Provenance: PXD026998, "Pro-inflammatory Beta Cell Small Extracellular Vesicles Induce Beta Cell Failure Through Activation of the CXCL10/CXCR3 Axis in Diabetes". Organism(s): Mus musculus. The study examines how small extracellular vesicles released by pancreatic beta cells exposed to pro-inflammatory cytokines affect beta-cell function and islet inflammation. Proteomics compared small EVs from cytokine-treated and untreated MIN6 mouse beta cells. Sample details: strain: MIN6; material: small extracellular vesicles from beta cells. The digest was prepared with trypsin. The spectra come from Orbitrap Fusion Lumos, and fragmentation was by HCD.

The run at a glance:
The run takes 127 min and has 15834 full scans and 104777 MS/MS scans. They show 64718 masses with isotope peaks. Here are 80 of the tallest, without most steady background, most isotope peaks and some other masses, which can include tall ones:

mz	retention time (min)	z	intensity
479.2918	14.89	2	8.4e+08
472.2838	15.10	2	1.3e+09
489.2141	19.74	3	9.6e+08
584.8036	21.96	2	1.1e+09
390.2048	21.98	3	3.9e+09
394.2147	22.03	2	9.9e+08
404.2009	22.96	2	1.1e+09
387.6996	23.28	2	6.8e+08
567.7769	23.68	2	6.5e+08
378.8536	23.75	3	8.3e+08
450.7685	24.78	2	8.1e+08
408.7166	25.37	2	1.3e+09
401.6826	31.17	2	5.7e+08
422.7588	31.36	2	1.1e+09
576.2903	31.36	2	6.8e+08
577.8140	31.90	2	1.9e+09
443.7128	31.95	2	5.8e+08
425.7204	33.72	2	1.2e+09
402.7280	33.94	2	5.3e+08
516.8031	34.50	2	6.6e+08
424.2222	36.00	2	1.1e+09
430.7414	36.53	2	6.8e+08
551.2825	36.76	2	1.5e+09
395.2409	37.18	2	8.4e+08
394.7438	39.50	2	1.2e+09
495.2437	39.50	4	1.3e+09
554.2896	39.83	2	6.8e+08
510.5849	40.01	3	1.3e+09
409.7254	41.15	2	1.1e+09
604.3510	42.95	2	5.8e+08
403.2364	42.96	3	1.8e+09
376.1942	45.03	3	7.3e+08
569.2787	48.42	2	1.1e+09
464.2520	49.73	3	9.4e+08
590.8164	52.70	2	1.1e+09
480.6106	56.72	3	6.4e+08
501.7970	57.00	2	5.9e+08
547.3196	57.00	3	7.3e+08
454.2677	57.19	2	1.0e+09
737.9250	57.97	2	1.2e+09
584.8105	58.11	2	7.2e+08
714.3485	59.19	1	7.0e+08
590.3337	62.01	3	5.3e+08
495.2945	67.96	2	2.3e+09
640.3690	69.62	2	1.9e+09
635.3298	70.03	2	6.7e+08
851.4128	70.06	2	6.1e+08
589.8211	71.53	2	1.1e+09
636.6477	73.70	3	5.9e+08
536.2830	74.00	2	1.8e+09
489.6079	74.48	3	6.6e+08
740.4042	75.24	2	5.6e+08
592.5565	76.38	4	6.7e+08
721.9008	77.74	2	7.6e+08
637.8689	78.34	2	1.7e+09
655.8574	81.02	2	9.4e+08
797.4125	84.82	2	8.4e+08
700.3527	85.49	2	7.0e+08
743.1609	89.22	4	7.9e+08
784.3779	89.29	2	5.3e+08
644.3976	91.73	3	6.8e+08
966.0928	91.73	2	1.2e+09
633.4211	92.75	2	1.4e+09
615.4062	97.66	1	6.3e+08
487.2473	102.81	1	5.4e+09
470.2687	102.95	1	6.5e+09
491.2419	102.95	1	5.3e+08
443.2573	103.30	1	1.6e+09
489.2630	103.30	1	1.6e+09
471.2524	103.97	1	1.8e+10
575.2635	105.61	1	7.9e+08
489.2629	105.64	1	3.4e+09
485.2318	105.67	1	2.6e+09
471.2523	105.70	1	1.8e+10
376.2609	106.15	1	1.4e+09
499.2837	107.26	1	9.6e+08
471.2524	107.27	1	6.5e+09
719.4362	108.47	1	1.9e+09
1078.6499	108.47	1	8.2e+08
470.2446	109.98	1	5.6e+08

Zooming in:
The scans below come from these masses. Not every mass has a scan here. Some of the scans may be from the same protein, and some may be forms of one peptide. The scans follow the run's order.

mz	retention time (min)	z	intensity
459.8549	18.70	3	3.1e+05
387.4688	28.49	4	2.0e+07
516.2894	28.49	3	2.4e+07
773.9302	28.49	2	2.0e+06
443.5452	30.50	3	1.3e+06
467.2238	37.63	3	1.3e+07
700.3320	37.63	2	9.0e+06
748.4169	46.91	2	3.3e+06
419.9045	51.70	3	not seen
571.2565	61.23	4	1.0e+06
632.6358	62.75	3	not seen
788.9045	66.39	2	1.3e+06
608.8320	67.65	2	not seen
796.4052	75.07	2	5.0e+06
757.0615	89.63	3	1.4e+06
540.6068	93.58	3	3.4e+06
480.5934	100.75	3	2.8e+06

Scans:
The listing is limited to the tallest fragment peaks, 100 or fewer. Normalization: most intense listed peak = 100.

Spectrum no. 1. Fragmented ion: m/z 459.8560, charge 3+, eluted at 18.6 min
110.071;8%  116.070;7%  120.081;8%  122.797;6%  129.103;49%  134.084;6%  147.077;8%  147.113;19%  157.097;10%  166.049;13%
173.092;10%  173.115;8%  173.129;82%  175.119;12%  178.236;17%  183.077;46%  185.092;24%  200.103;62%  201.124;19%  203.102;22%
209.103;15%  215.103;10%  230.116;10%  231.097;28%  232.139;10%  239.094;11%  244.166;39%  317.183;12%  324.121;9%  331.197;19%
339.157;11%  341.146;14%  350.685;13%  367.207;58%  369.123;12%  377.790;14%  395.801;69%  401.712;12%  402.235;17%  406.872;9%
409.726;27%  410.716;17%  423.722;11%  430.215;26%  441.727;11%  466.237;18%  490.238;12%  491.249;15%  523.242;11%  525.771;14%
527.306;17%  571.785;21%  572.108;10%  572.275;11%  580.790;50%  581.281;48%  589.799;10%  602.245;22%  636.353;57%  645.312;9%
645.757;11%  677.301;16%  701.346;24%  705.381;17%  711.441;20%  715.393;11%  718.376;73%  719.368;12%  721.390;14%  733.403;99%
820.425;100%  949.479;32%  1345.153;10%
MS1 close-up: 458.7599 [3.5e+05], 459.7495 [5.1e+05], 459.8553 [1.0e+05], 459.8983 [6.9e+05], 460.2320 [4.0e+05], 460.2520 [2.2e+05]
Sequence: none found

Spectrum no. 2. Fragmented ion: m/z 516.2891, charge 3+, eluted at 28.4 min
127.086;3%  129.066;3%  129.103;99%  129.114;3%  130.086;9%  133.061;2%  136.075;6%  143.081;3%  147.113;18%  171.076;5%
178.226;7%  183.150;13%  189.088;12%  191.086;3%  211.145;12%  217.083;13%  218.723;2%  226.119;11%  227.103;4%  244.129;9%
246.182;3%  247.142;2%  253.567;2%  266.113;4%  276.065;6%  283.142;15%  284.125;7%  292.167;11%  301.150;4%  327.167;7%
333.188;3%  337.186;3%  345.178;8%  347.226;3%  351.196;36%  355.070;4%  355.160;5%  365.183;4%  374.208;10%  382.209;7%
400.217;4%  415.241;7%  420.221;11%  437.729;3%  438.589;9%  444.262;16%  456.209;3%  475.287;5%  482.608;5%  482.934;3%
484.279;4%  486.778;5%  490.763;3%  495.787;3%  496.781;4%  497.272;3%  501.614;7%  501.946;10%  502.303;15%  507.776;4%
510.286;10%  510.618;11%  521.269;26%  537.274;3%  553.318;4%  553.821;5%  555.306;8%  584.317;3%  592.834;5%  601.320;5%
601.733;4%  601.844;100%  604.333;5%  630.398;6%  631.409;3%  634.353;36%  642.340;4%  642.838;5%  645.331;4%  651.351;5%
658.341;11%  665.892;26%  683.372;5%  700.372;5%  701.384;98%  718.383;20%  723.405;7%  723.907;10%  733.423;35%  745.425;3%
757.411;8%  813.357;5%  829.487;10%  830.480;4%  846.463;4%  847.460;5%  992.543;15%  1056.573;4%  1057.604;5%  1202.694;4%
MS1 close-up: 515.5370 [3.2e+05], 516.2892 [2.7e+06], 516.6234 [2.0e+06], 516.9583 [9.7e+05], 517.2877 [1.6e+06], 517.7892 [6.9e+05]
Sequence: TDKPIYKPEQTVK - 0.99
Explained peaks:
y1	147.11
y2	246.18
y3	347.23
y4	475.29
y5	604.33
y6	701.38
y6 2+	351.20
y7	829.49
y7 2+	415.24
y8	992.54
y8 2+	496.78
y9 2+	553.32
y10	1202.69
y10 2+	601.84
y11 2+	665.89
y11 3+	444.26
y12 2+	723.41
y12 3+	482.61
b2	217.08
b3	345.18
b6	718.38
b7	846.46
b11 2+	651.35
y1-H2O	129.10
y1-NH3	130.09
y6-H2O	683.37
y10-H2O 2+	592.83
b3-H2O	327.17
b6-H2O	700.37
b11-H2O 2+	642.34
b11-NH3 2+	642.84
a2	189.09
precursor-H2O 3+	510.29
precursor-NH3 3+	510.62
int(PI-CO)	183.15
int(PI)	211.15
int(PE)	227.10
int(DK)	244.13
int(YK)	292.17
int(PEQ)	355.16
int(PIY)	374.21
int(PEQT)	456.21
int(KPIY)	502.30
immonium Y	136.08
y9 2+ M+1	553.82
y12 2+ M+1	723.91

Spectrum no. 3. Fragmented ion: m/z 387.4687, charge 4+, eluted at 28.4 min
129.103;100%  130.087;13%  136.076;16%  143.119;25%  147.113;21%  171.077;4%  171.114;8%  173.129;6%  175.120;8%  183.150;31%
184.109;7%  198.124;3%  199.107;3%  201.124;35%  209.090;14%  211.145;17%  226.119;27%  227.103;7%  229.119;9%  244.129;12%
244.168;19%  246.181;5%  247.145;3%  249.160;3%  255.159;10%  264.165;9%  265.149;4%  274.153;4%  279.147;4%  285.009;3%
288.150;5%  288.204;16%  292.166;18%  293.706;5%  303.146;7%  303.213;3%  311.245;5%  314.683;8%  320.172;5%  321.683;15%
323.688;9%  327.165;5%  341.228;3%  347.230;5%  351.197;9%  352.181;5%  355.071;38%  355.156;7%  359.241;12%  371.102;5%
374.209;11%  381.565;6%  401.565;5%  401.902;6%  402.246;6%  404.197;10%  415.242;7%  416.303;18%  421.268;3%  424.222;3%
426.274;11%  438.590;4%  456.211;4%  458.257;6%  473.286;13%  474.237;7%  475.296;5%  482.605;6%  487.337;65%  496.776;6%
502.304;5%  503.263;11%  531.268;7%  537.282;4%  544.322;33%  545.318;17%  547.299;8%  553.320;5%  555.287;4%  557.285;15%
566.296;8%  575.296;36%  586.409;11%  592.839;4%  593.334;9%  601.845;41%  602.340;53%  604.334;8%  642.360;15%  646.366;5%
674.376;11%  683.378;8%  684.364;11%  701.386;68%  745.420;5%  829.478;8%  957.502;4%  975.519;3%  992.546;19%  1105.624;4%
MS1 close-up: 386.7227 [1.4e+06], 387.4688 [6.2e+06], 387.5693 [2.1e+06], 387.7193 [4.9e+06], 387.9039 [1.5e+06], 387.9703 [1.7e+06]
The same neutral mass as scan 2, at another charge and at about the same time. Recurring here: scan 2's y6 2+, y7, y7 2+, y8, y8 2+, y9 2+, y10 2+ and y12 3+.
Sequence: TDKPIYKPEQTVK - 0.99
Explained peaks:
y1	147.11
y2	246.18
y3	347.23
y4	475.30
y5	604.33
y6	701.39
y6 2+	351.20
y7	829.48
y7 2+	415.24
y8	992.55
y8 2+	496.78
y9	1105.62
y9 2+	553.32
y10 2+	601.85
y10 3+	401.57
y12 3+	482.61
y1-H2O	129.10
y1-NH3	130.09
y4-NH3	458.26
y6-H2O	683.38
y6-NH3	684.36
y8-NH3	975.52
y10-H2O 2+	592.84
y10-NH3 2+	593.33
b3-H2O	327.17
b4-H2O	424.22
int(PIY)	374.21
int(PEQT)	456.21
int(KPIY)	502.30
immonium Y	136.08
y10 3+ M+1	401.90

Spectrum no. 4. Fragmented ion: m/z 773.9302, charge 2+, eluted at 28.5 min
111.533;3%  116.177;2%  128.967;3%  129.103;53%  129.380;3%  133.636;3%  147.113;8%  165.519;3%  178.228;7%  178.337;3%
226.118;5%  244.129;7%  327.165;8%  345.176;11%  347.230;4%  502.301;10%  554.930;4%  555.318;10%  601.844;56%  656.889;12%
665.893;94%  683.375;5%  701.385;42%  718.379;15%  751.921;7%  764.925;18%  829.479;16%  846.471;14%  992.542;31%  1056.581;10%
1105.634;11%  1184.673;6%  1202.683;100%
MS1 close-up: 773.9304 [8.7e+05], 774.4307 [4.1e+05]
The same neutral mass as scan 3, in a different charge state and at about the same time. Shared peaks include scan 3's y1, y3, y6, y7, y8, y9 and y10 2+.
Sequence: TDKPIYKPEQTVK - 0.99
Explained peaks:
y1	147.11
y3	347.23
y6	701.39
y7	829.48
y8	992.54
y9	1105.63
y10	1202.68
y10 2+	601.84
y11 2+	665.89
b3	345.18
b5	555.32
b6	718.38
b7	846.47
y1-H2O	129.10
y6-H2O	683.38
y10-H2O	1184.67
y11-H2O 2+	656.89
b3-H2O	327.17
precursor-H2O 2+	764.93
int(DK)	244.13
int(KPIY)	502.30

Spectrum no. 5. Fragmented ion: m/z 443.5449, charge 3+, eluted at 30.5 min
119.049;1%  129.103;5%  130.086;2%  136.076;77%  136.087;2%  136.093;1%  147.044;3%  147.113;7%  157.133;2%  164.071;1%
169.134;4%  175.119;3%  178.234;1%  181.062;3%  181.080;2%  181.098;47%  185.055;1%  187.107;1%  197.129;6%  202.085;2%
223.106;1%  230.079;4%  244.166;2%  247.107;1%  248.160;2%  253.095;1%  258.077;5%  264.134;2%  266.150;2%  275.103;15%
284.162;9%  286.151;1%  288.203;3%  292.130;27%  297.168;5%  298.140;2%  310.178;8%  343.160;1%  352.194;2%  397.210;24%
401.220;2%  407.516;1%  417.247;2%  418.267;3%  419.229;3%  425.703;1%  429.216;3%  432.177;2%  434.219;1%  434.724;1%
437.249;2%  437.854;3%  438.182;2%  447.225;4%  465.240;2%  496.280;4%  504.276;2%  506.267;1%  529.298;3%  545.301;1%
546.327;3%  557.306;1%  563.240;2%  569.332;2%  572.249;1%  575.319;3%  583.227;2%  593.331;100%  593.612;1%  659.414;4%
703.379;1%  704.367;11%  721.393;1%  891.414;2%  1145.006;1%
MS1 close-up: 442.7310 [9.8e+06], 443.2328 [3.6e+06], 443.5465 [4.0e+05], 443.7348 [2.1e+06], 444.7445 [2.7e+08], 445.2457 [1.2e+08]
Sequence: ALDHEEESELR via the M+1 peak - 0.75; or none of these - 0.25
Source protein: Protocadherin-betaT (Pcdhb20, Q925L1), if the peptide is right
Explained peaks:
y1	175.12
y2	288.20
y3	417.25
y4	504.28
y7	891.41
y9 2+	572.25
y2-NH3 2+	136.09
y9-H2O 2+	563.24
a2	157.13

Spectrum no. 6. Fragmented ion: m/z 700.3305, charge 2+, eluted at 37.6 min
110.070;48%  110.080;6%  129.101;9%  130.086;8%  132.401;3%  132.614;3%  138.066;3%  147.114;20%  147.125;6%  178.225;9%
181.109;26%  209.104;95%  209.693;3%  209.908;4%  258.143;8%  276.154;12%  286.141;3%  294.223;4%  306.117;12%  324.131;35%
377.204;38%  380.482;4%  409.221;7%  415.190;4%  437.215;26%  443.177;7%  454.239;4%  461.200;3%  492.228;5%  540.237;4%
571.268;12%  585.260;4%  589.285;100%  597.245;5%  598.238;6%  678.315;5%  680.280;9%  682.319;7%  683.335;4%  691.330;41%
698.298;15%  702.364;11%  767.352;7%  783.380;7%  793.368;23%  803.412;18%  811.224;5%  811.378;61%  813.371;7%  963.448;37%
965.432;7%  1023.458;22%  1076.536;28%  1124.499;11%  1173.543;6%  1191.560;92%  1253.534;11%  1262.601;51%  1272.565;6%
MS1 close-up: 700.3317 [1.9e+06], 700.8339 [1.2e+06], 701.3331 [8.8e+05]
Sequence: HADIC[Carbamidomethyl]TLPDTEK - 0.99
Explained peaks:
y1	147.11
y2	276.15
y3	377.20
y4	492.23
y5	589.29
y6	702.36
y7	803.41
y8	963.45
y9	1076.54
y10	1191.56
y11	1262.60
b2	209.10
b3	324.13
b4	437.22
b5	597.25
b6	698.30
b7	811.38
b9	1023.46
b10	1124.50
b11	1253.53
y1-H2O	129.10
y1-NH3	130.09
y2-H2O	258.14
y5-H2O	571.27
y10-H2O	1173.54
b3-H2O	306.12
b6-H2O	680.28
b7-H2O	793.37
a2	181.11
a4	409.22
a7	783.38
precursor-H2O 2+	691.33
int(PDTE)	443.18
immonium H	110.07

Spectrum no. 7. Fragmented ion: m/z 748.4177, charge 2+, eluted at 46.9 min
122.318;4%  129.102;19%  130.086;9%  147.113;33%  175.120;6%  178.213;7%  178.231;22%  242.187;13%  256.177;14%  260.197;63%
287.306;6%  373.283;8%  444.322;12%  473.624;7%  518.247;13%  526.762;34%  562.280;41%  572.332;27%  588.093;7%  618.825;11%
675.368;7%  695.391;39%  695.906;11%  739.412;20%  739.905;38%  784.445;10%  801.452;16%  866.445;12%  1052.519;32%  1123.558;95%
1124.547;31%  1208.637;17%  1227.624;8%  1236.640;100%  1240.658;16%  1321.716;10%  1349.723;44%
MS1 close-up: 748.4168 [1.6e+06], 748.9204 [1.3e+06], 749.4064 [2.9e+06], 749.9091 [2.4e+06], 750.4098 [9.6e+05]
Sequence: RVPINDGNGEAILK - 0.99
Explained peaks:
y1	147.11
y2	260.20
y3	373.28
y4	444.32
y8	801.45
y12	1240.66
b2	256.18
b6	695.39
b8	866.45
b10	1052.52
b10 2+	526.76
b11	1123.56
b11 2+	562.28
b12	1236.64
b12 2+	618.83
b13	1349.72
b13 2+	675.37
y1-H2O	129.10
y1-NH3	130.09
y2-H2O	242.19
y13-H2O	1321.72
b10-NH3 2+	518.25
a12	1208.64
precursor-H2O 2+	739.41
precursor-NH3 2+	739.91

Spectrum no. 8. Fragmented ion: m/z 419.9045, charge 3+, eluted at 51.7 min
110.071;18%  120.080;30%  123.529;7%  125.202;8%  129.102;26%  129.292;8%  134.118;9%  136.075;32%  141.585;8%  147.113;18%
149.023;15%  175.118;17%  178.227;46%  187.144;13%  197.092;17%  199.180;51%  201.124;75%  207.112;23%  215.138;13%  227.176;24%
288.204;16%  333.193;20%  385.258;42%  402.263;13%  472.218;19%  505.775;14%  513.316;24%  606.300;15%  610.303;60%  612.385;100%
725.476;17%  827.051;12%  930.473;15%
Sequence: unknown

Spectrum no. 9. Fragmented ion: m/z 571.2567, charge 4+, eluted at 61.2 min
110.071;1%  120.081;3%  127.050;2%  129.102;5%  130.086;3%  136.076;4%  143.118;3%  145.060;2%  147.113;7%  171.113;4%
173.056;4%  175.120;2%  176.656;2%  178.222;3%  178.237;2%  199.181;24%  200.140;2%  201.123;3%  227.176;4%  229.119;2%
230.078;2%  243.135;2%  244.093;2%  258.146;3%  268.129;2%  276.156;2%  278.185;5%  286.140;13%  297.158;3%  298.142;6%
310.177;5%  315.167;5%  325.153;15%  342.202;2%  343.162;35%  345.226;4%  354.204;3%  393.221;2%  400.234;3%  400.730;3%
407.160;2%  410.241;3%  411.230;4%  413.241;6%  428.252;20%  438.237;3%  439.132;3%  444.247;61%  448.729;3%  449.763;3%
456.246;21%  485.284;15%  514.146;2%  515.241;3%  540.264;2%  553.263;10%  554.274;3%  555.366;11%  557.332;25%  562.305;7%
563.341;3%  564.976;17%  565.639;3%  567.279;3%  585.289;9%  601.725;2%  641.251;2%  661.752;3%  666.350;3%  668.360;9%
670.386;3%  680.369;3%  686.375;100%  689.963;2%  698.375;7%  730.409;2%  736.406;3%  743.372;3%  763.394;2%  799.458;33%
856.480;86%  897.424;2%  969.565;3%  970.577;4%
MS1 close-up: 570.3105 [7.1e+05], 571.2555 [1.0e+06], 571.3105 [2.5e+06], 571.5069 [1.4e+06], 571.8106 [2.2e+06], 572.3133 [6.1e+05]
Sequence: not identified

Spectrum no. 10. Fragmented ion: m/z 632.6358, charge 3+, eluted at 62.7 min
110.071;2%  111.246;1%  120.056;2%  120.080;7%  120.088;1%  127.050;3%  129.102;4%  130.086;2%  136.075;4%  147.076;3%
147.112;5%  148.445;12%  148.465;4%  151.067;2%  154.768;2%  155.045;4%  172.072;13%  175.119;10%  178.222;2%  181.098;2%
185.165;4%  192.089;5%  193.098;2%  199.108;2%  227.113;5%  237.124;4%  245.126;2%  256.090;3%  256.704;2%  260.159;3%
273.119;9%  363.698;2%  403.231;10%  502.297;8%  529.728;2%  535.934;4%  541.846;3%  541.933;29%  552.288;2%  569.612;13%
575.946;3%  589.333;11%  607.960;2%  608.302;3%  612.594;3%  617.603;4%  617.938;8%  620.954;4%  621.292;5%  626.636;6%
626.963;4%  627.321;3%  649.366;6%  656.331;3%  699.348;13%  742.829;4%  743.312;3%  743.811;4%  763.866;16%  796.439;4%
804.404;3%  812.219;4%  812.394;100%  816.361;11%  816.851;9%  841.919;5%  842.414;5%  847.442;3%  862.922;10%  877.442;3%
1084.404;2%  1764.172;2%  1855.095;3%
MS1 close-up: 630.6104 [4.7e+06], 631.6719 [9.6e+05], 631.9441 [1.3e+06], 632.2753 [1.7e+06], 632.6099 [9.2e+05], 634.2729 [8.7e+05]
Sequence: GNTPESNRDEFFVIDR - 0.99
Explained peaks:
y1	175.12
y3	403.23
y4	502.30
y5	649.37
y6	796.44
y11 2+	699.35
y12 2+	763.87
y13 2+	812.39
y13 3+	541.93
y14 2+	862.92
b2	172.07
b3	273.12
b2-NH3	155.05
b3-NH3	256.09
a3	245.13
precursor-H2O 3+	626.64
precursor-NH3 3+	626.96
int(TP-H2O)	181.10
int(TP)	199.11
immonium F	120.08

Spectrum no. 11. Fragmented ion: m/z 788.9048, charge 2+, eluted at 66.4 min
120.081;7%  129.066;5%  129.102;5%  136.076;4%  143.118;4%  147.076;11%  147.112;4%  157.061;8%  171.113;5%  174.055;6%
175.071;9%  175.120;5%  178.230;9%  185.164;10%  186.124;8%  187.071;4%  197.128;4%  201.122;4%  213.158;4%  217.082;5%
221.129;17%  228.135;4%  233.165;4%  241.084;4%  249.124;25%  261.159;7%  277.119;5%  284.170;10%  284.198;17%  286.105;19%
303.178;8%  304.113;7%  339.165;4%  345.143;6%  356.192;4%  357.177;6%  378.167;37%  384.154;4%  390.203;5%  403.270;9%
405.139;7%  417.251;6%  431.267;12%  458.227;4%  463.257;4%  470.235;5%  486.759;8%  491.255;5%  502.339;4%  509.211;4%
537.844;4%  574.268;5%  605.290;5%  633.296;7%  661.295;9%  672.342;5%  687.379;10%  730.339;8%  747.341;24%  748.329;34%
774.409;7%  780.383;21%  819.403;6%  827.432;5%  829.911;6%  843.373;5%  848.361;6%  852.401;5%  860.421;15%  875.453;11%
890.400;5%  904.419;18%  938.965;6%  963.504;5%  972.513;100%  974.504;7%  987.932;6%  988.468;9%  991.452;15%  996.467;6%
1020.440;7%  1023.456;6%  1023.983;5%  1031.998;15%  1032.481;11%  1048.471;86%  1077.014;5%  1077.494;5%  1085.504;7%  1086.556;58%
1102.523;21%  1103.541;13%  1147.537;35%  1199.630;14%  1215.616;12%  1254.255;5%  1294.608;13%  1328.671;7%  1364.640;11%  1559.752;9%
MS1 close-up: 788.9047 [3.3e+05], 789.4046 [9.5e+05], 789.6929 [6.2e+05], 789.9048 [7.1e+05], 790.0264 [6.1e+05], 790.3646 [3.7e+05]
Sequence: TFEINPTSGEVNLR - 0.99
Source protein: Protocadherin-betaT (Pcdhb20, Q925L1)
Explained peaks:
y1	175.12
y6	687.38
y7	774.41
y8	875.45
y9	972.51
y9 2+	486.76
y10	1086.56
y11	1199.63
y12	1328.67
b2	249.12
b3	378.17
b4	491.26
b5	605.29
a2	221.13
a4	463.26
precursor-NH3 2+	780.38
int(EIN-H2O)	339.17
int(EIN)	357.18
int(FEI)	390.20
immonium F	120.08
Probably co-isolated: GILFVGSGVSGGEDGAR (2+), giving b2 171.11, b3 284.20, y3 303.18, b4 431.27, y12 1048.47, y13 1147.54, y14 1294.61

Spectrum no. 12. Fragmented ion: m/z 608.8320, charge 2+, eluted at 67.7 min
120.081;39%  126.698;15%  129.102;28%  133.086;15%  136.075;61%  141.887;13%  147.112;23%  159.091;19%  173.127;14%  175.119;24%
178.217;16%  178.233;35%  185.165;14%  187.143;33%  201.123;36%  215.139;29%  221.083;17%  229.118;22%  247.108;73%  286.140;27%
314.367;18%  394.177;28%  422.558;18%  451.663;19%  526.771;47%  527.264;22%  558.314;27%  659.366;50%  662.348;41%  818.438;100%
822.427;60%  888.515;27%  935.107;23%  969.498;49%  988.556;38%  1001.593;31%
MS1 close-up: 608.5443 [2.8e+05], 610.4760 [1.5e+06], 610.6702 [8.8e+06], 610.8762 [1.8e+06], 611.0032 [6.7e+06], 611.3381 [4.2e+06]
Sequence: DLGLGVAELSSR - 0.85; or none of these - 0.15
Source protein: Protocadherin-betaT (Pcdhb20, Q925L1)
Explained peaks:
y1	175.12
y6	662.35
y8	818.44
b2	229.12
b3	286.14
a2	201.12

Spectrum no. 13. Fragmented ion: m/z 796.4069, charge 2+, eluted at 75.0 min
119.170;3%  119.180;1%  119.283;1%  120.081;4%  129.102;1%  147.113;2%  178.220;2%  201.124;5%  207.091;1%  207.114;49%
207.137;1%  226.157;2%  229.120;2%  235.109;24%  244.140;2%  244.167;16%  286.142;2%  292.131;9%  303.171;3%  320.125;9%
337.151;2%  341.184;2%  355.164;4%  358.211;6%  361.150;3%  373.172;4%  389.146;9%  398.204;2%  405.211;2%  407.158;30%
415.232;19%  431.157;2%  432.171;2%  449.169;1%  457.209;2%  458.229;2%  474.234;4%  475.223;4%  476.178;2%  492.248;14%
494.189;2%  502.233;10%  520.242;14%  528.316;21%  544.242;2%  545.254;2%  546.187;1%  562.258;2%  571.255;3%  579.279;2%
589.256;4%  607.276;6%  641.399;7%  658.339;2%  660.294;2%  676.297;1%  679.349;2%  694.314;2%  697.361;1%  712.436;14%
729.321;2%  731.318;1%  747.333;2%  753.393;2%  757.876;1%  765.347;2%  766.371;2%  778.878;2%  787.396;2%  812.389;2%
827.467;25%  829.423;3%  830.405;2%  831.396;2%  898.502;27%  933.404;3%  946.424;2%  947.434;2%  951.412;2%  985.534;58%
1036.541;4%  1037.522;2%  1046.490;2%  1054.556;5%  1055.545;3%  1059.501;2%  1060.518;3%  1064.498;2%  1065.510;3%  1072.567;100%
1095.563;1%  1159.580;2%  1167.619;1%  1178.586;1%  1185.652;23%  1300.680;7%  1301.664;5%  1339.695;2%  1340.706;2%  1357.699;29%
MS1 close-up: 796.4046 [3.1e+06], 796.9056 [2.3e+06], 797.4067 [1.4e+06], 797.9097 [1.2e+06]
Sequence: SFGDLSSADAILGNPK - 0.99
Explained peaks:
y1	147.11
y2	244.17
y3	358.21
y4	415.23
y5	528.32
y6	641.40
y7	712.44
y8	827.47
y9	898.50
y10	985.53
y11	1072.57
y12	1185.65
y13	1300.68
y14	1357.70
y14 2+	679.35
b2	235.11
b3	292.13
b4	407.16
b5	520.24
b6	607.28
b7	694.31
b8	765.35
b10	951.41
b11	1064.50
y1-H2O	129.10
y2-H2O	226.16
y3-NH3	341.18
y4-NH3	398.20
y11-H2O	1054.56
y11-NH3	1055.55
y14-H2O	1339.70
b4-H2O	389.15
b5-H2O	502.23
b7-H2O	676.30
b8-H2O	747.33
b10-H2O	933.40
b11-H2O	1046.49
b12-H2O	1159.58
a2	207.11
a5	492.25
a6	579.28
precursor-H2O 2+	787.40
int(LS)	201.12
int(DL)	229.12
int(GDL)	286.14
int(FGD)	320.13
int(GDLS)	373.17
immonium F	120.08
b11 M+1	1065.51
y14-H2O M+1	1340.71

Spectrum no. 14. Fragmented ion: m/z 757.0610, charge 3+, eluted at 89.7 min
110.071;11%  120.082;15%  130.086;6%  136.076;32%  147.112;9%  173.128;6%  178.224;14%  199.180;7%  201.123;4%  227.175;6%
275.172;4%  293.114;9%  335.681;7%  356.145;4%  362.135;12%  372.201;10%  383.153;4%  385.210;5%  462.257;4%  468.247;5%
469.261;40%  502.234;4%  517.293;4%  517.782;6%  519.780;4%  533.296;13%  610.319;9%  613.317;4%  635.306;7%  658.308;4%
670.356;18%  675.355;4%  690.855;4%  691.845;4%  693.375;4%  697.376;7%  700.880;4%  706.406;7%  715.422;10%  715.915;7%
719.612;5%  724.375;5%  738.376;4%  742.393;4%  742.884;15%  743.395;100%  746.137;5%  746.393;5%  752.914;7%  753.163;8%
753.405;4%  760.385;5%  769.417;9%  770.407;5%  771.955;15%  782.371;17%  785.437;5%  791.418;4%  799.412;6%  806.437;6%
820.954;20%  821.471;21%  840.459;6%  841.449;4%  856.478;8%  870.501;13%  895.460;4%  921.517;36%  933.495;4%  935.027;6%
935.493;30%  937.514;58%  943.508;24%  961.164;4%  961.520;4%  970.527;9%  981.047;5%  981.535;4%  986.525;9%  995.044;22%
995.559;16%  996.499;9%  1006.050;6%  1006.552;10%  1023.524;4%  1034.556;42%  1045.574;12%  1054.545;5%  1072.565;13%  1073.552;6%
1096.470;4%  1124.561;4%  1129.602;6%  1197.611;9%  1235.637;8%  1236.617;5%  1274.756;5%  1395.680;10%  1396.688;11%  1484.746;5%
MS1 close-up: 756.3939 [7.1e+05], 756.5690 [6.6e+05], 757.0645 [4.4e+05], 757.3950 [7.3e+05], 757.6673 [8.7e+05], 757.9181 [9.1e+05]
Sequence: LGPGGLDPVEVYESLPEELQK - 0.99
Source protein: Hsp90 co-chaperone Cdc37 (Cdc37, Q61081)
Explained peaks:
y1	147.11
y2	275.17
y4	517.29
y6	743.40
y6 2+	372.20
y7	856.48
y8	943.51
y9	1072.57
y10	1235.64
b7	610.32
b9	806.44
b10	935.49
b11	1034.56
b12	1197.61
y1-NH3	130.09
y9-H2O	1054.55
b14-H2O	1395.68
a11	1006.55
int(PEE)	356.15
immonium Y	136.08
b14-H2O M+1	1396.69

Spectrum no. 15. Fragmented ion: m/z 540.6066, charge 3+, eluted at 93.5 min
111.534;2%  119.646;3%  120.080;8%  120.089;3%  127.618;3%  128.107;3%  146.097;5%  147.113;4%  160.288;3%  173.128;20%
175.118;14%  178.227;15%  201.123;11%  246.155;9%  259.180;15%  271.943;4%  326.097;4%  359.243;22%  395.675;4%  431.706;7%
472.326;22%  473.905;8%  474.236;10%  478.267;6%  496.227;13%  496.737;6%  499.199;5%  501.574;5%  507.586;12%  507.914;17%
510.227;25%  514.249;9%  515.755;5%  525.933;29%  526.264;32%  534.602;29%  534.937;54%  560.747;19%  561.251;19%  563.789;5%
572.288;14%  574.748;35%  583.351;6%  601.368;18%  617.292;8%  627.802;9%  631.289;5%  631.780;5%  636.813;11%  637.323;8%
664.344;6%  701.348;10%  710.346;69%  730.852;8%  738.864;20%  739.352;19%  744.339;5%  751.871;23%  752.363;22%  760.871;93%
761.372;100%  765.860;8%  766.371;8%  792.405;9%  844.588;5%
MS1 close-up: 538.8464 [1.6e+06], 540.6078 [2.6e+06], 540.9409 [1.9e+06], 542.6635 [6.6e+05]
Sequence: VTFELVYEELLAR, carrying a calcium ion in place of two protons (+37.947 Da) at an undetermined site - 0.90
Explained peaks:
y1	175.12
y2	246.16
y3	359.24
y4	472.33
y5	601.37
y8 2+	515.76
y9 2+	572.29
y10 2+	636.81
y11 2+	710.35
y12 2+	760.87
y12 3+	507.59
b2	201.12
y5-H2O	583.35
y10-H2O 2+	627.80
y11-H2O 2+	701.35
y12-H2O 2+	751.87
y12-NH3 2+	752.36
a2	173.13
precursor-H2O 3+	534.60
precursor-NH3 3+	534.94
immonium F	120.08
y12 2+ M+1	761.37

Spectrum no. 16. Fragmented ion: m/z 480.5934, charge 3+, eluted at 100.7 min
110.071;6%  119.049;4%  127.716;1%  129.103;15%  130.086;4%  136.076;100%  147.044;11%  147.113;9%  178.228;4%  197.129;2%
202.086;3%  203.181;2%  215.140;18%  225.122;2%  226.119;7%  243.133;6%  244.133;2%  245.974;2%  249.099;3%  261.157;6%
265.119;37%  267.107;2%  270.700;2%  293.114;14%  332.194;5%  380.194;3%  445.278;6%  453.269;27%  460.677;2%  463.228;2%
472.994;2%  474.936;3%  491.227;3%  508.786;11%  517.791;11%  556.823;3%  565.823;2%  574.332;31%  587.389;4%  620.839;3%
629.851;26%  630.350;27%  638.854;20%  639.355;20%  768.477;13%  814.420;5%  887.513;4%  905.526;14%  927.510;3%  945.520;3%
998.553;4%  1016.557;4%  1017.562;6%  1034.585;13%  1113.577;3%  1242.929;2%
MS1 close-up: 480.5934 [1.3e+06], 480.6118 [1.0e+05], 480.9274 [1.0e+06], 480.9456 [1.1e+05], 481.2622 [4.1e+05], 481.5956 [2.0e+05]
Sequence: YELEAFKERVR - 0.75; or none of these - 0.25
Source protein: Hsp90 co-chaperone Cdc37 (Cdc37, Q61081), if the peptide is right
Explained peaks:
y7	905.53
y7 2+	453.27
y8 2+	517.79
y9 2+	574.33
y10 2+	638.85
b2	293.11
y7-H2O	887.51
y8-H2O	1016.56
y8-H2O 2+	508.79
y9-NH3 2+	565.82
y10-H2O 2+	629.85
a2	265.12
int(EL-CO)	215.14
int(EL-H2O)	225.12
int(EL)	243.13
immonium Y	136.08
y10-H2O 2+ M+1	630.35
y10 2+ M+1	639.36

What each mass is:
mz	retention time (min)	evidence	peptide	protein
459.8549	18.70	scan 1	unknown	-
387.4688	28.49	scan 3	TDKPIYKPEQTVK	-
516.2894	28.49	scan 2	TDKPIYKPEQTVK	-
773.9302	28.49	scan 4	TDKPIYKPEQTVK	-
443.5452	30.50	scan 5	ALDHEEESELR via the M+1 peak (uncertain)	Pcdhb20, if the peptide is right
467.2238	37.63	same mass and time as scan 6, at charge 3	HADIC[Carbamidomethyl]TLPDTEK	-
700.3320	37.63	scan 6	HADIC[Carbamidomethyl]TLPDTEK	-
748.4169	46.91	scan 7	RVPINDGNGEAILK	-
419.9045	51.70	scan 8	unknown	-
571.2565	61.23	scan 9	unknown	-
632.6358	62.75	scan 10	GNTPESNRDEFFVIDR	-
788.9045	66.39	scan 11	TFEINPTSGEVNLR	Pcdhb20
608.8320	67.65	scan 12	DLGLGVAELSSR	Pcdhb20
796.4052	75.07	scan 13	SFGDLSSADAILGNPK	-
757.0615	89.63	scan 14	LGPGGLDPVEVYESLPEELQK	Cdc37
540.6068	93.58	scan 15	VTFELVYEELLAR and a calcium ion in place of two protons (+37.947 Da), position not fixed by the fragments	-
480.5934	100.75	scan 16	YELEAFKERVR (uncertain)	Cdc37, if the peptide is right

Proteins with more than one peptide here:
- Scans 11 and 12: 2 peptides of Protocadherin-betaT (Pcdhb20, Q925L1). These scans cover residues 96-107 and 336-349 of its 844 residues. Scan 5 may belong here too.